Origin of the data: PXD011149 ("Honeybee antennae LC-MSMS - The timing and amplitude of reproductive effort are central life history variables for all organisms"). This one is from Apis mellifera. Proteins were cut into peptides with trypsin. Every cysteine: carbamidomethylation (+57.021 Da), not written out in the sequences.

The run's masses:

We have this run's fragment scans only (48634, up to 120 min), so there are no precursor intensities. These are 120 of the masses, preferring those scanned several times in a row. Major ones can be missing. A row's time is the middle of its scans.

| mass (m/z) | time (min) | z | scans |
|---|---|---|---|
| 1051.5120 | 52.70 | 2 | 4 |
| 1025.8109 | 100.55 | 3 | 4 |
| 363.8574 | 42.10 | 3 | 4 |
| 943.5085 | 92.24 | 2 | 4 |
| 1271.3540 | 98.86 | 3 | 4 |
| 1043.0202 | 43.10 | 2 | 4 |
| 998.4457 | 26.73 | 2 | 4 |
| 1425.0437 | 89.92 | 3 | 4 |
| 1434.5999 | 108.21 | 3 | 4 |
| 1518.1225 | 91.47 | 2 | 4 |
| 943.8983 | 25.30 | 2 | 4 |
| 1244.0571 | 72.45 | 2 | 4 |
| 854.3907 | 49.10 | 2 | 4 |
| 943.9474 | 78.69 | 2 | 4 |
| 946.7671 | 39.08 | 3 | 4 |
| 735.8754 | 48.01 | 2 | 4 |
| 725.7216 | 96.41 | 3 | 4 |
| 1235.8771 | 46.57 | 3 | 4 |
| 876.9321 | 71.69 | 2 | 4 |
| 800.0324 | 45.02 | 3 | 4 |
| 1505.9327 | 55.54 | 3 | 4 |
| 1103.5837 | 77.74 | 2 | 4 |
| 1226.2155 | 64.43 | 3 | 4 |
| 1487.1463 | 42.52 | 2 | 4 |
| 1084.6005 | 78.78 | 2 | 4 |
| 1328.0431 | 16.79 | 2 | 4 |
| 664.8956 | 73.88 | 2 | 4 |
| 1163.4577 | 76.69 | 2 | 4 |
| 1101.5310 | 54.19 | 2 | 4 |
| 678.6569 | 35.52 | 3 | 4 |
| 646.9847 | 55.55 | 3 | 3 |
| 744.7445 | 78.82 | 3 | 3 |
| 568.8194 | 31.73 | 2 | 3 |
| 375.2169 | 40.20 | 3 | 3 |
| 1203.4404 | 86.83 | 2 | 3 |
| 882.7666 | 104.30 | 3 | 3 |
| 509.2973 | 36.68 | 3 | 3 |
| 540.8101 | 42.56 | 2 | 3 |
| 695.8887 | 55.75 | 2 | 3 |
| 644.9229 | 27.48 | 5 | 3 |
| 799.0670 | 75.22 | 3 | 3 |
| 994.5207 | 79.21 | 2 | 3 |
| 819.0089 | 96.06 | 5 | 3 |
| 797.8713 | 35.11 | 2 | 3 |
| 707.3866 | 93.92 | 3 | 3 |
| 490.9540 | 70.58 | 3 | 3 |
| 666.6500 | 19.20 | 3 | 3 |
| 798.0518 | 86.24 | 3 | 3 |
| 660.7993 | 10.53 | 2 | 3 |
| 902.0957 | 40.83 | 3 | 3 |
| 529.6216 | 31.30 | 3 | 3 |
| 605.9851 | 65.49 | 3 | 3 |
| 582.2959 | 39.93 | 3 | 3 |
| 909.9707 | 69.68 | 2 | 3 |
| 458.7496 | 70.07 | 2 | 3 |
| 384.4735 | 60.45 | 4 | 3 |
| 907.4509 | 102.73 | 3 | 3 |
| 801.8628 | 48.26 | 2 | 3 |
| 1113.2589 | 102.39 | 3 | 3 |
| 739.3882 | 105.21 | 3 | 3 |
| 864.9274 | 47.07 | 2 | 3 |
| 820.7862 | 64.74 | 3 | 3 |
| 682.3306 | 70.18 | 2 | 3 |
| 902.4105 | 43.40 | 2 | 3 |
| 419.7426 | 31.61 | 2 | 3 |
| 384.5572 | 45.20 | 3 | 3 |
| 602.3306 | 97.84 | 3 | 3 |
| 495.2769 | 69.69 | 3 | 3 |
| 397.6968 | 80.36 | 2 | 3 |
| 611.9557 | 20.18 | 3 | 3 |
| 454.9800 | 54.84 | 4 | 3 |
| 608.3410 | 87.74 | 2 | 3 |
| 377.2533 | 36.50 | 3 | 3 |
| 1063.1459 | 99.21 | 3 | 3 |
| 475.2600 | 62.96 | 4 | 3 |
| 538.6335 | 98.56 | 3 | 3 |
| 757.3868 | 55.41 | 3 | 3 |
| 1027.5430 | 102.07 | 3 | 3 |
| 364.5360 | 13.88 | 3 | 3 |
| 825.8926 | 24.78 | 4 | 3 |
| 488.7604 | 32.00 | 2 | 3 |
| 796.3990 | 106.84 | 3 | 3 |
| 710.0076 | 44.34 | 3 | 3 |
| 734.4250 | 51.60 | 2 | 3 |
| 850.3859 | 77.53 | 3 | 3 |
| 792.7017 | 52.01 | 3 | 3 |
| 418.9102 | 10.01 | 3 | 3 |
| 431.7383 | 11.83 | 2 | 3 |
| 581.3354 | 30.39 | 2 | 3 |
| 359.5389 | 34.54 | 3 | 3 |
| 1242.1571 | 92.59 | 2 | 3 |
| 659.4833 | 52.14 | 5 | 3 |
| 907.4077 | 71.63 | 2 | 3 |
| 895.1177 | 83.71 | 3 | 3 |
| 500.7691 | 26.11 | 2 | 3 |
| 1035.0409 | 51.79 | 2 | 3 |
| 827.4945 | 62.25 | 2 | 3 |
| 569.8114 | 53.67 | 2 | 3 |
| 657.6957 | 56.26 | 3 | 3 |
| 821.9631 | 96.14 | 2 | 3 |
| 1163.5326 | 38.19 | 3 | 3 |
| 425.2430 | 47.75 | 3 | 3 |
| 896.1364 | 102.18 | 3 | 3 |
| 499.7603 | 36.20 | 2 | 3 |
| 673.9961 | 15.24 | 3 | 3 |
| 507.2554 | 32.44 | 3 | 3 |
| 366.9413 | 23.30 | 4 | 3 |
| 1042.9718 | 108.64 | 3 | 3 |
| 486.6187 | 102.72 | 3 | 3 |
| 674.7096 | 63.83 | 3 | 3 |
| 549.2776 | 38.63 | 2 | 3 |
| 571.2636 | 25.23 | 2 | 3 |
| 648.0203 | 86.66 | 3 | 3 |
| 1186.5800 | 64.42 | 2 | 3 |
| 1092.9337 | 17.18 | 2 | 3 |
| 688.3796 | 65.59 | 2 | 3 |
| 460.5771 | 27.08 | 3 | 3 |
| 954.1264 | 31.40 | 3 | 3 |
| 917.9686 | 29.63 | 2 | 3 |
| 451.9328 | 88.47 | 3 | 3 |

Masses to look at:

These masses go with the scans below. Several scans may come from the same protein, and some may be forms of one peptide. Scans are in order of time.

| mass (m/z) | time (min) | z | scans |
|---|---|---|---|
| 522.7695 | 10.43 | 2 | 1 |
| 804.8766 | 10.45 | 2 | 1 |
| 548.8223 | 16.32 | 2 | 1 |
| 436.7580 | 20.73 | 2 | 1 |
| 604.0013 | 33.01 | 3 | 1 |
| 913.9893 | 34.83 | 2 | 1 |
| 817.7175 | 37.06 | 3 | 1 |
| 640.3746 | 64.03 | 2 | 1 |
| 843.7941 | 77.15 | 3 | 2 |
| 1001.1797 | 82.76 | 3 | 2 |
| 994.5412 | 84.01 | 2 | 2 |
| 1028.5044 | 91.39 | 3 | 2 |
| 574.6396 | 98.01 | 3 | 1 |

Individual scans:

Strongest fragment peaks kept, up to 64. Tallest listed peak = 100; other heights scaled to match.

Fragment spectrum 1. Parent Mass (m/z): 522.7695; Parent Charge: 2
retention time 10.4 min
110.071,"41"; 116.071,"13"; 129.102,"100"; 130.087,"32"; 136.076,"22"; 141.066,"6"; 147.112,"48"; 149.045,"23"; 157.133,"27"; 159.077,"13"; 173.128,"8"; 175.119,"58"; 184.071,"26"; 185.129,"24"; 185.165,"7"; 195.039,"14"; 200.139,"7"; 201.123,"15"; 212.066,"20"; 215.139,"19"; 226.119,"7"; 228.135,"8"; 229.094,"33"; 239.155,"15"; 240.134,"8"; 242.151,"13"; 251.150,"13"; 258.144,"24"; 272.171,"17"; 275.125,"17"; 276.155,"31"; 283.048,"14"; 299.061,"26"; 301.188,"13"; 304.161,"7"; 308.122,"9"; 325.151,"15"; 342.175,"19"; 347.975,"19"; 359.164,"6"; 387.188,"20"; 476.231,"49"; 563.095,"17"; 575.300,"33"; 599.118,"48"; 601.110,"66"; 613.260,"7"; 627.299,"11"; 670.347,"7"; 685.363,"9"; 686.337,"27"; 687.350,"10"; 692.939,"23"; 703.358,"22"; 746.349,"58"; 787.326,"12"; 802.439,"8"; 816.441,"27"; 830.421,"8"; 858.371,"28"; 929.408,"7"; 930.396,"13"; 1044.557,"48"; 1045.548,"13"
Call: NNLQVAEEK
Assignment confidence: 0.99
Ions assigned:
- y1-H2O, 129.10
- y1-NH3, 130.09
- y1, 147.11
- b2-NH3, 212.07
- b2, 229.09
- y2-H2O, 258.14
- y2, 276.16
- b3-NH3, 325.15
- b3, 342.18
- y3-H2O, 387.19
- y4, 476.23
- y5, 575.30
- y6-NH3, 686.34
- y6, 703.36
- y7, 816.44

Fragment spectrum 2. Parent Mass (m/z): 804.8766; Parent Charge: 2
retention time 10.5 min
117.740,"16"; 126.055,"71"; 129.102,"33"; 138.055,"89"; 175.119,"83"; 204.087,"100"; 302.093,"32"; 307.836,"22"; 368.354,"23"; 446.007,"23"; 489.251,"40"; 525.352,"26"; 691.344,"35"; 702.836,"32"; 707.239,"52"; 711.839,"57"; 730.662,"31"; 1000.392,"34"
Call: unknown

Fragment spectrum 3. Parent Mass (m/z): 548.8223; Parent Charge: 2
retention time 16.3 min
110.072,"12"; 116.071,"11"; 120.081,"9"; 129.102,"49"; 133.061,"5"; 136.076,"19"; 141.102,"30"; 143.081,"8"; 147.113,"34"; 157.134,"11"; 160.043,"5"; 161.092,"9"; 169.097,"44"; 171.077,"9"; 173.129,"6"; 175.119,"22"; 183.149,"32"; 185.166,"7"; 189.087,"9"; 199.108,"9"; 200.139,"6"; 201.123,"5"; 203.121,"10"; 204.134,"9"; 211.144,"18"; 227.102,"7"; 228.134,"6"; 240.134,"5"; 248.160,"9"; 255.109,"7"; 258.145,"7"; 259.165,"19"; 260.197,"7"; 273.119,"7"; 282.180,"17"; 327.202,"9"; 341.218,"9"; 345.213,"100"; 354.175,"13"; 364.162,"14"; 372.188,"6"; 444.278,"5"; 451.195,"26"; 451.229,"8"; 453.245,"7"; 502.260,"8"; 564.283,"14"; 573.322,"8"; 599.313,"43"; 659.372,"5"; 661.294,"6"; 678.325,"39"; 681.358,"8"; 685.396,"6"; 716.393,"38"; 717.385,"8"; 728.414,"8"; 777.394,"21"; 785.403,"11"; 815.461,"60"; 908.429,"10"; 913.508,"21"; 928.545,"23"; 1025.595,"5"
Call: APIVGNTVPTK
Assignment confidence: 0.99
Ions assigned:
- y1-H2O, 129.10
- a2, 141.10
- y1, 147.11
- b2, 169.10
- y2, 248.16
- int GNT-H2O, 255.11
- int GNT, 273.12
- b3, 282.18
- y3-H2O, 327.20
- y3, 345.21
- int VGNT, 372.19
- y4, 444.28
- y6, 659.37
- y7, 716.39
- y8, 815.46
- y9, 928.55
- y10, 1025.60

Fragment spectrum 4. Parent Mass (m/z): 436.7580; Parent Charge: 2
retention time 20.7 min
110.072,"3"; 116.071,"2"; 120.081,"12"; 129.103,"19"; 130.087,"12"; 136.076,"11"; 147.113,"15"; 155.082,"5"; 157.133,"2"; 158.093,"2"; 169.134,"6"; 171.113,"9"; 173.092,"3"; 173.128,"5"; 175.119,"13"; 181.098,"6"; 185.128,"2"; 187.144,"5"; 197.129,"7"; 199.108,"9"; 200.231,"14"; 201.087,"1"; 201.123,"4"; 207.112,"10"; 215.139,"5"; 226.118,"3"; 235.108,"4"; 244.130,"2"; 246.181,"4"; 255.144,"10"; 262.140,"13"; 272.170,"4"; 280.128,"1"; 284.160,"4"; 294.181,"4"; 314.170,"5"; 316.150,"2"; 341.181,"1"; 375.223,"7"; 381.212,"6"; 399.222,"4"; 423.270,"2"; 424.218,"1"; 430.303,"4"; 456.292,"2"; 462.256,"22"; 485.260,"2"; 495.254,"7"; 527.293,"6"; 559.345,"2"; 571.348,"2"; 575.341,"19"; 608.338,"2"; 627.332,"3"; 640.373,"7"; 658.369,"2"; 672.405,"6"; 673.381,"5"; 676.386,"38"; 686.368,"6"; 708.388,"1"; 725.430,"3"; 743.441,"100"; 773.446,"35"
Call: VPTISIDK
Assignment confidence: 0.99
Ions assigned:
- y1-H2O, 129.10
- y1-NH3, 130.09
- y1, 147.11
- a2, 169.13
- b2, 197.13
- y2-H2O, 244.13
- y2, 262.14
- int SID, 316.15
- y3, 375.22
- int PTIS, 399.22
- y4, 462.26
- y5, 575.34
- int PTISID, 627.33
- y6-H2O, 658.37
- y6, 676.39
- b7-H2O, 708.39
- y7, 773.45

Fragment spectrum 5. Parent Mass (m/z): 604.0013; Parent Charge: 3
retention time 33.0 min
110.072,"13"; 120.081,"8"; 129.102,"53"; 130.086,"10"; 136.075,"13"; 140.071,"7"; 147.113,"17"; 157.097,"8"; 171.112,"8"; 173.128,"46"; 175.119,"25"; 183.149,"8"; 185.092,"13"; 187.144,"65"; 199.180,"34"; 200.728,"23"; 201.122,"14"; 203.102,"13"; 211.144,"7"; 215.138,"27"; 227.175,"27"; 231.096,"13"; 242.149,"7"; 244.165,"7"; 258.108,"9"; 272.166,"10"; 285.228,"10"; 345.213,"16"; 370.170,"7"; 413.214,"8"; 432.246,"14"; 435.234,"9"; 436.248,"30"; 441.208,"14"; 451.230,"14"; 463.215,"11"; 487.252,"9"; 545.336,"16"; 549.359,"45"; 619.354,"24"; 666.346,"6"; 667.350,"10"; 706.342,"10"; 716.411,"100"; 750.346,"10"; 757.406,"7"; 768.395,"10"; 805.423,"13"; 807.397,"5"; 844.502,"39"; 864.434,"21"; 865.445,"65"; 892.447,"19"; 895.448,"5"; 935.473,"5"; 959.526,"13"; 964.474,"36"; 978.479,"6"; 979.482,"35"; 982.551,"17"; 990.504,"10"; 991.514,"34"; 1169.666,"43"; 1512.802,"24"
Call: TVPSANAPIDKPPVFTR
Assignment confidence: 0.99
Ions assigned:
- immonium F, 120.08
- a2, 173.13
- y1, 175.12
- b2, 201.12
- int PSAN, 370.17
- int PSANA, 441.21
- y5, 619.35
- y6, 716.41
- y7, 844.50
- y8, 959.53
- y10, 1169.67
- y14, 1512.80

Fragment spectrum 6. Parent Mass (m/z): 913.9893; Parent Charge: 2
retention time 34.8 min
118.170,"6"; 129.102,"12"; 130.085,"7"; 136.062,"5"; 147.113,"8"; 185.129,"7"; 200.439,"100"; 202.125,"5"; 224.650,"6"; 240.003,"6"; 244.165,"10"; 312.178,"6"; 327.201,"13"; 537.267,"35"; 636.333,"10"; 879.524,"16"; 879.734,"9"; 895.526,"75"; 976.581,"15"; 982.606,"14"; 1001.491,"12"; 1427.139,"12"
Call: none found

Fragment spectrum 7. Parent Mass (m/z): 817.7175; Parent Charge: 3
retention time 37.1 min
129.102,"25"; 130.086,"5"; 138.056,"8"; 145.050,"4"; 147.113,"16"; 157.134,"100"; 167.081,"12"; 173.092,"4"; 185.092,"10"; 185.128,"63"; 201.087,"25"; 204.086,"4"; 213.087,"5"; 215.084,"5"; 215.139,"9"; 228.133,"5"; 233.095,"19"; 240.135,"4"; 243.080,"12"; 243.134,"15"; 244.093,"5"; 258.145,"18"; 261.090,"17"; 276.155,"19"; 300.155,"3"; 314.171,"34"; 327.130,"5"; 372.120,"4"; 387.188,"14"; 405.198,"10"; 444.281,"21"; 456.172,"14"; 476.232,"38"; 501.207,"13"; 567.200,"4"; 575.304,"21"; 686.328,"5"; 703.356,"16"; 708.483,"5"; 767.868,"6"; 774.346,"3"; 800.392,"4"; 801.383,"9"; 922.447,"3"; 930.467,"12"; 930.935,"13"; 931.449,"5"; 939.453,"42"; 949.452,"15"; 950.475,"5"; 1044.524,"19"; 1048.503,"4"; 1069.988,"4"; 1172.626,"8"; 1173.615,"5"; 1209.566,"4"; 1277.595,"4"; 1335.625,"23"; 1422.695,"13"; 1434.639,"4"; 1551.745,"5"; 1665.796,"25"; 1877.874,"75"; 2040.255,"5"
Compared with scan 1, this peptide measures about 1406.61 Da heavier. Recurring here: scan 1's y1, y2, y4, y5 and y6.
Call: ALEMEPDNESYKNNLQVAEEK
Assignment confidence: 0.99
Ions assigned:
- y1-H2O, 129.10
- y1-NH3, 130.09
- y1, 147.11
- a2, 157.13
- int AE-CO, 173.09
- int PD-CO, 185.09
- b2, 185.13
- int AE, 201.09
- int PD, 213.09
- int LE-CO, 215.14
- int NL, 228.13
- int EM-CO, 233.10
- int EM-H2O, 243.08
- int LE, 243.13
- int NE, 244.09
- y2-H2O, 258.15
- int EM, 261.09
- y2, 276.16
- int VAE, 300.16
- b3, 314.17
- int PDN, 327.13
- y3-H2O, 387.19
- y3, 405.20
- int EPDN, 456.17
- y4, 476.23
- y5, 575.30
- y6-NH3, 686.33
- y6, 703.36
- y13-NH3++, 767.87
- y16-NH3++, 930.94
- y16++, 939.45
- y9, 1044.52
- y10, 1172.63
- y12, 1422.70
- y13, 1551.75
- y14, 1665.80
- y16, 1877.87

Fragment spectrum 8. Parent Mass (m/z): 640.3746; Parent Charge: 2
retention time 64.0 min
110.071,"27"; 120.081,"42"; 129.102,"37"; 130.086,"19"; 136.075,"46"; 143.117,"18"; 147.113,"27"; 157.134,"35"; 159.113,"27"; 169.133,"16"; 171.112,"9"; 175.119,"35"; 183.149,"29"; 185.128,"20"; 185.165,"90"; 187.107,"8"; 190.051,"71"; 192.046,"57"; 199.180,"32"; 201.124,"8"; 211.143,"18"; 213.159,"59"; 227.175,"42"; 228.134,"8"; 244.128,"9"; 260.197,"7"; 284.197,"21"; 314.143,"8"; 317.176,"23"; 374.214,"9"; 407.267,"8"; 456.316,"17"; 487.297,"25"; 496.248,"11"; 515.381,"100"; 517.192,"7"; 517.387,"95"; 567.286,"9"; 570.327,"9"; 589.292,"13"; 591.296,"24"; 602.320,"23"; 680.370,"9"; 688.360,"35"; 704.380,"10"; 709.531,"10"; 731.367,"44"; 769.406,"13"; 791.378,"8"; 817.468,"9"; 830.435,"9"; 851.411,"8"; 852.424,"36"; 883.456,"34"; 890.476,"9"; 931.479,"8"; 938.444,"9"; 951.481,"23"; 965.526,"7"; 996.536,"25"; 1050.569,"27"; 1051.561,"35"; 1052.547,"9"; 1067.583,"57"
Call: IVALNAQYFLK
Assignment confidence: 0.99
Ions assigned:
- immonium F, 120.08
- y1-H2O, 129.10
- y1-NH3, 130.09
- immonium Y, 136.08
- y1, 147.11
- a2, 185.17
- b2, 213.16
- y2, 260.20
- b3, 284.20
- int NAQ, 314.14
- y3, 407.27
- y4, 570.33
- y7, 883.46
- y8, 996.54
- y9-NH3, 1050.57
- y9, 1067.58

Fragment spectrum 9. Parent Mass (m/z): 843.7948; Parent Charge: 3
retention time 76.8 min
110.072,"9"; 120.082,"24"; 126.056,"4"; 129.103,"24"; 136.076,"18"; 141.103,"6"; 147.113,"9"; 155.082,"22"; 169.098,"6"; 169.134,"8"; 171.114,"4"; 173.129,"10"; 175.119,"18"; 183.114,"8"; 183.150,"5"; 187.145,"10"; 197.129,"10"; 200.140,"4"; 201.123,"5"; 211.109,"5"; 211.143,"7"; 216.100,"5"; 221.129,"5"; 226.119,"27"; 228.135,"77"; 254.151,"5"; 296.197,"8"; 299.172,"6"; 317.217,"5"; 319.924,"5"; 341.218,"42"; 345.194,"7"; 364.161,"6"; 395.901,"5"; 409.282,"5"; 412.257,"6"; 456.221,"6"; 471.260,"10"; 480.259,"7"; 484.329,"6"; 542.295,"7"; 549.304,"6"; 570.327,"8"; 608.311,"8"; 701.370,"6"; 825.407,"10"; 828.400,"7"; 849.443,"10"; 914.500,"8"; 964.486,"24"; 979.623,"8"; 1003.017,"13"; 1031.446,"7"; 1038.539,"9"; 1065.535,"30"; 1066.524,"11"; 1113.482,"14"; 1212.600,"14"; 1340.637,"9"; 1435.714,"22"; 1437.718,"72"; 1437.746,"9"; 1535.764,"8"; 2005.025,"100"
Call: INLIAPPLYVMTTSTPEKQDGLK
Assignment confidence: 0.90
Ions assigned:
- y1-H2O, 129.10
- immonium Y, 136.08
- y1, 147.11
- a2, 200.14
- b2-NH3, 211.11
- b2, 228.14
- y3, 317.22
- b3, 341.22
- int NLIA, 412.26
- int PPLY, 471.26
- y5-H2O, 542.30
- int PPLYV, 570.33
- int PPLYVM, 701.37
- y8, 914.50
- y18++, 1003.02
- y19++, 1038.54
- y13, 1435.71
- y18, 2005.03

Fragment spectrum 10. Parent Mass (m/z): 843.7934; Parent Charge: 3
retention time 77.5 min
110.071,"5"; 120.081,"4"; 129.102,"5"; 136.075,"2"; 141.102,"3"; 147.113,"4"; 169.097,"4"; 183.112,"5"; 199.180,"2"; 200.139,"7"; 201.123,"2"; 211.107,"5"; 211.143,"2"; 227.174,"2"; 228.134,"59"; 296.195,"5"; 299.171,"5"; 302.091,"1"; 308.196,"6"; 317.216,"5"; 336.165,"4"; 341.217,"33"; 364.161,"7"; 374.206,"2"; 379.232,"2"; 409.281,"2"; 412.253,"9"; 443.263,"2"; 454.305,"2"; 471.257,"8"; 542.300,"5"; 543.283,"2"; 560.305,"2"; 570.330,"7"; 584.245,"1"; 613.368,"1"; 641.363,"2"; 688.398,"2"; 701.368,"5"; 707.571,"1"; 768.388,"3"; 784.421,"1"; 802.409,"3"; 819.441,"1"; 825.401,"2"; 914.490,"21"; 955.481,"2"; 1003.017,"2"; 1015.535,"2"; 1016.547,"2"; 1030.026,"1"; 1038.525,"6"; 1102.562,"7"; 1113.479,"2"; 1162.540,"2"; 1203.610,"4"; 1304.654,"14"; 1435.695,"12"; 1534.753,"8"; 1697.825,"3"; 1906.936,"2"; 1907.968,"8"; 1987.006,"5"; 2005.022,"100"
The same precursor as scan 9. Shared peaks include scan 9's b3, y1, y3, y8, y13, y18, y18++ and y19++.
Call: INLIAPPLYVMTTSTPEKQDGLK
Assignment confidence: 0.99
Ions assigned:
- y1-H2O, 129.10
- immonium Y, 136.08
- int AP-CO, 141.10
- y1, 147.11
- int AP, 169.10
- int LI-CO, 199.18
- a2, 200.14
- b2-NH3, 211.11
- int PL, 211.14
- int LI, 227.17
- b2, 228.13
- int PPL, 308.20
- y3, 317.22
- b3, 341.22
- int PLY, 374.21
- int IAPP, 379.23
- int NLIA, 412.25
- b4, 454.31
- int PPLY, 471.26
- y5-H2O, 542.30
- y5-NH3, 543.28
- y5, 560.31
- int PPLYV, 570.33
- y6, 688.40
- int PPLYVM, 701.37
- y8, 914.49
- y18++, 1003.02
- y9, 1015.54
- y9 13C, 1016.55
- y19-NH3++, 1030.03
- y19++, 1038.53
- y10, 1102.56
- y11, 1203.61
- y12, 1304.65
- y13, 1435.70
- y14, 1534.75
- y15, 1697.83
- y17, 1907.97
- y18-H2O, 1987.01
- y18, 2005.02

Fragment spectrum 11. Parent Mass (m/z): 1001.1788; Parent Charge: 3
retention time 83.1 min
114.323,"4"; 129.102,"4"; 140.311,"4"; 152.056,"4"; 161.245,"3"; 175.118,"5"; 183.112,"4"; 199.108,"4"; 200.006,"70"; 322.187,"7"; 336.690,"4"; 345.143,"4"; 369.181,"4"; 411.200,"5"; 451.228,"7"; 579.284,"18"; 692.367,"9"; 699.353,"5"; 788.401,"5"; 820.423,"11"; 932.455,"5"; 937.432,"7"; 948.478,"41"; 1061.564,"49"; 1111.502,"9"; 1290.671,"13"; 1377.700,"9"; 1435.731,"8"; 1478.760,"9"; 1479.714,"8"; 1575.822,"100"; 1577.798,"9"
Call: SSPANQSEQISLLAPTSTQIQQIQEFR
Assignment confidence: 0.90
Ions assigned:
- y1, 175.12
- int PT, 199.11
- y2, 322.19
- y3, 451.23
- y4, 579.28
- y5, 692.37
- y13++, 788.40
- y6, 820.42
- y7, 948.48
- y8, 1061.56
- b11-H2O, 1111.50
- y10, 1290.67
- y11, 1377.70
- y12, 1478.76
- y13, 1575.82

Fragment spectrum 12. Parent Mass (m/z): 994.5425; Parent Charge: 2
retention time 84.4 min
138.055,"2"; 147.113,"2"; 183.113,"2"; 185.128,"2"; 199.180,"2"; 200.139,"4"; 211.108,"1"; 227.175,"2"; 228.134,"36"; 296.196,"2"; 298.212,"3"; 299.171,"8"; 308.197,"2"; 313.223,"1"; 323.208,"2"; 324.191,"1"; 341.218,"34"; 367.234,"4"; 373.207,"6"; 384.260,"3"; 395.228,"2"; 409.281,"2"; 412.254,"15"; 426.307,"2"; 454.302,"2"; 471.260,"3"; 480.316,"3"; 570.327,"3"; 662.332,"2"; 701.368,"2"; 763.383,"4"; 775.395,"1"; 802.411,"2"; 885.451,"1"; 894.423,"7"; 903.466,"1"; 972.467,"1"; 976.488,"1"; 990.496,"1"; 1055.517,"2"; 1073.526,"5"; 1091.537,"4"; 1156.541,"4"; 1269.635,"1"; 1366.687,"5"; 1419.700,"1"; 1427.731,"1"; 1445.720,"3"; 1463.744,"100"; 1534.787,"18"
Relative to scan 10, the neutral mass is about 541.29 Da lighter. Shared peaks include scan 10's b2, b3, b4 and y1. Shifted by that mass: scan 10's y8 to 373.21 (y3 here), y11 to 662.33 (y6 here), y12 to 763.38 (y7 here), y13 to 894.42 (y8 here), y15 to 1156.54 (y10 here).
Call: INLIAPPLYVMTTSTPEK
Assignment confidence: 0.99
Ions assigned:
- y1, 147.11
- int IA, 185.13
- int LI-CO, 199.18
- a2, 200.14
- b2-NH3, 211.11
- int LI, 227.18
- b2, 228.13
- int LIA, 298.21
- int PPL, 308.20
- a3, 313.22
- b3-H2O, 323.21
- b3-NH3, 324.19
- b3, 341.22
- y3, 373.21
- int NLIA, 412.25
- a4, 426.31
- b4, 454.30
- int PPLY, 471.26
- int PPLYV, 570.33
- y6, 662.33
- int PPLYVM, 701.37
- y7, 763.38
- y8, 894.42
- y10, 1156.54
- y11, 1269.64
- y12, 1366.69
- y13-H2O, 1445.72
- y13, 1463.74
- y14, 1534.79

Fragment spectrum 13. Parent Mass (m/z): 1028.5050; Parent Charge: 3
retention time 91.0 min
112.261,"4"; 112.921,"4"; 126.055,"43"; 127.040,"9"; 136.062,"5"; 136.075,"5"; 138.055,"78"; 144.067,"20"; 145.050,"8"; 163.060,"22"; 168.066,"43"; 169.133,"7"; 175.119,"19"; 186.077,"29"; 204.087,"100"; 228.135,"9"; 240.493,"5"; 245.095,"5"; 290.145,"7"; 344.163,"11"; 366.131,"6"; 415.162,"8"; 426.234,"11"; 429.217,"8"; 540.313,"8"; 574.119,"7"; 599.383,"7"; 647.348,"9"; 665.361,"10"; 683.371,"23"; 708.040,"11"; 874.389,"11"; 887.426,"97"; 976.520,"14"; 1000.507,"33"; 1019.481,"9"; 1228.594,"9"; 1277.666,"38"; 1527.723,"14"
Call: TGSAPVGIPPPPPPCMPMADIIPANISDDR
Assignment confidence: 0.60
Runners-up: none of these (0.40)
Ions assigned:
- y1, 175.12
- y2, 290.15
- int PMAD, 415.16
- b8-H2O, 665.36
- b8, 683.37
- y8, 887.43
- y9, 1000.51
- y11, 1228.59
- y14, 1527.72

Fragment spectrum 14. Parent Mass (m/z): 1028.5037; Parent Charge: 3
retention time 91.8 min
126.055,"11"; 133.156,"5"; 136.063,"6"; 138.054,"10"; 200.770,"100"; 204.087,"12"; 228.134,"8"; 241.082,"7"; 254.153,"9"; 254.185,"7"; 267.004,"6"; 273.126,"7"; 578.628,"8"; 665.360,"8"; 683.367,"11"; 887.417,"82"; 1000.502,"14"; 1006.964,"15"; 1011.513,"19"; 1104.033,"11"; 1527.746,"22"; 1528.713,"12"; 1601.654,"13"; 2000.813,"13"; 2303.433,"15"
Call: TGSAPVGIPPPPPPCMPMADIIPANISDDR
Assignment confidence: 0.60
Runners-up: none of these (0.40)
Ions assigned:
- b8-H2O, 665.36
- b8, 683.37
- y8, 887.42
- y9, 1000.50
- y18++, 1006.96
- y14, 1527.75

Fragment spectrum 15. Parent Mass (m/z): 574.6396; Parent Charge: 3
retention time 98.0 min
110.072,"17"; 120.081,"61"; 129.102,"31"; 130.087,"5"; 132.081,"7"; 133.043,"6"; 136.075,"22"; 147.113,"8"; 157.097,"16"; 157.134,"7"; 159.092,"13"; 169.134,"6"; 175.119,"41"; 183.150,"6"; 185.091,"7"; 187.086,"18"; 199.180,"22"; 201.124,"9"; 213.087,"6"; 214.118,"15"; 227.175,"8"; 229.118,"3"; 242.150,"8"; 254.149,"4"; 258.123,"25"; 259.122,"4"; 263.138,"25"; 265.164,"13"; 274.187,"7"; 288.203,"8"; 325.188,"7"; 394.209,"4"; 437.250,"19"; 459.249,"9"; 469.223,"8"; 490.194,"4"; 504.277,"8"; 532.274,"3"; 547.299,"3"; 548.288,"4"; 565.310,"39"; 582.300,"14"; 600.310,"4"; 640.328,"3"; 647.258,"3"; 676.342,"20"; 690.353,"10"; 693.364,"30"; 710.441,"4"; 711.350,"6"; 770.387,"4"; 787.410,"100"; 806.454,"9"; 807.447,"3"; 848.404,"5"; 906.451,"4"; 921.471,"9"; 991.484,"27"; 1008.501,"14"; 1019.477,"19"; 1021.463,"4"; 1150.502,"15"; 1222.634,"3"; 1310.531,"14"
Call: AWIQTLSDLQQYVR with an M+1 precursor
Assignment confidence: 0.99
Ions assigned:
- immonium Y, 136.08
- immonium W, 159.09
- y1, 175.12
- b2, 258.12
- y2, 274.19
- y3, 437.25
- y4-H2O, 547.30
- y4-NH3, 548.29
- y4, 565.31
- b5-H2O, 582.30
- b5, 600.31
- y5-NH3, 676.34
- y5, 693.36
- y6, 806.45
- y7, 921.47
- y8-NH3, 991.48
- y8, 1008.50
- y10, 1222.63

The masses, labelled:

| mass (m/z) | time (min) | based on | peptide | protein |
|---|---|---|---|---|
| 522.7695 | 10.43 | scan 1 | NNLQVAEEK | Small glutamine-rich tetratricopeptide repeat-containing protein alpha isoform X1 (A0A7M7IGU7) |
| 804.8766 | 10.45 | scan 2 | unlabelled | - |
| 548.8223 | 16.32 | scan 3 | APIVGNTVPTK | Adenylyl cyclase-associated protein 1 isoform X1 (A0A7M7R415) |
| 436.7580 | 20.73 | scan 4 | VPTISIDK | Adenylyl cyclase-associated protein 1 isoform X1 (A0A7M7R415) |
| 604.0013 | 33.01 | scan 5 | TVPSANAPIDKPPVFTR | Adenylyl cyclase-associated protein 1 isoform X1 (A0A7M7R415) |
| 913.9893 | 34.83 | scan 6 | unlabelled | - |
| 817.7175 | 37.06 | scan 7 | ALEMEPDNESYKNNLQVAEEK | Small glutamine-rich tetratricopeptide repeat-containing protein alpha isoform X1 (A0A7M7IGU7) |
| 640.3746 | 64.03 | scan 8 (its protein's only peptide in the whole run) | IVALNAQYFLK | rRNA 2'-O-methyltransferase fibrillarin (A0A7M7TFY8) (rests on one peptide) |
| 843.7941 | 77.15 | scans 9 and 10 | INLIAPPLYVMTTSTPEKQDGLK | Eukaryotic translation initiation factor 2 subunit 1 (A0A7M7MLU6) |
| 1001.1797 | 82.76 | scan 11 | SSPANQSEQISLLAPTSTQIQQIQEFR | Adenylyl cyclase-associated protein 1 isoform X1 (A0A7M7R415) |
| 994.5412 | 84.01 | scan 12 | INLIAPPLYVMTTSTPEK | Eukaryotic translation initiation factor 2 subunit 1 (A0A7M7MLU6) |
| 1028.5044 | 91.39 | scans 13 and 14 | TGSAPVGIPPPPPPCMPMADIIPANISDDR (uncertain) | Adenylyl cyclase-associated protein 1 isoform X1 (A0A7M7R415), if the peptide is right |
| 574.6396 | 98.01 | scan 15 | AWIQTLSDLQQYVR with an M+1 precursor | Adenylyl cyclase-associated protein 1 isoform X1 (A0A7M7R415) |

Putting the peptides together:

- Scans 1 and 7: 2 peptides of Small glutamine-rich tetratricopeptide repeat-containing protein alpha isoform X1 (409909, A0A7M7IGU7). These scans cover residues 195-215 of its 318 residues.
- Scans 3, 4, 5, 11 and 15: 5 peptides of Adenylyl cyclase-associated protein 1 isoform X1 (LOC410158, A0A7M7R415). These scans cover residues 421-447, 513-526, 608-635 and 716-723 of its 786 residues. Scans 13 and 14 may belong here too.
- Scans 9, 10 and 12: 2 peptides of Eukaryotic translation initiation factor 2 subunit 1 (LOC726500, A0A7M7MLU6). These scans cover residues 226-248 of its 334 residues.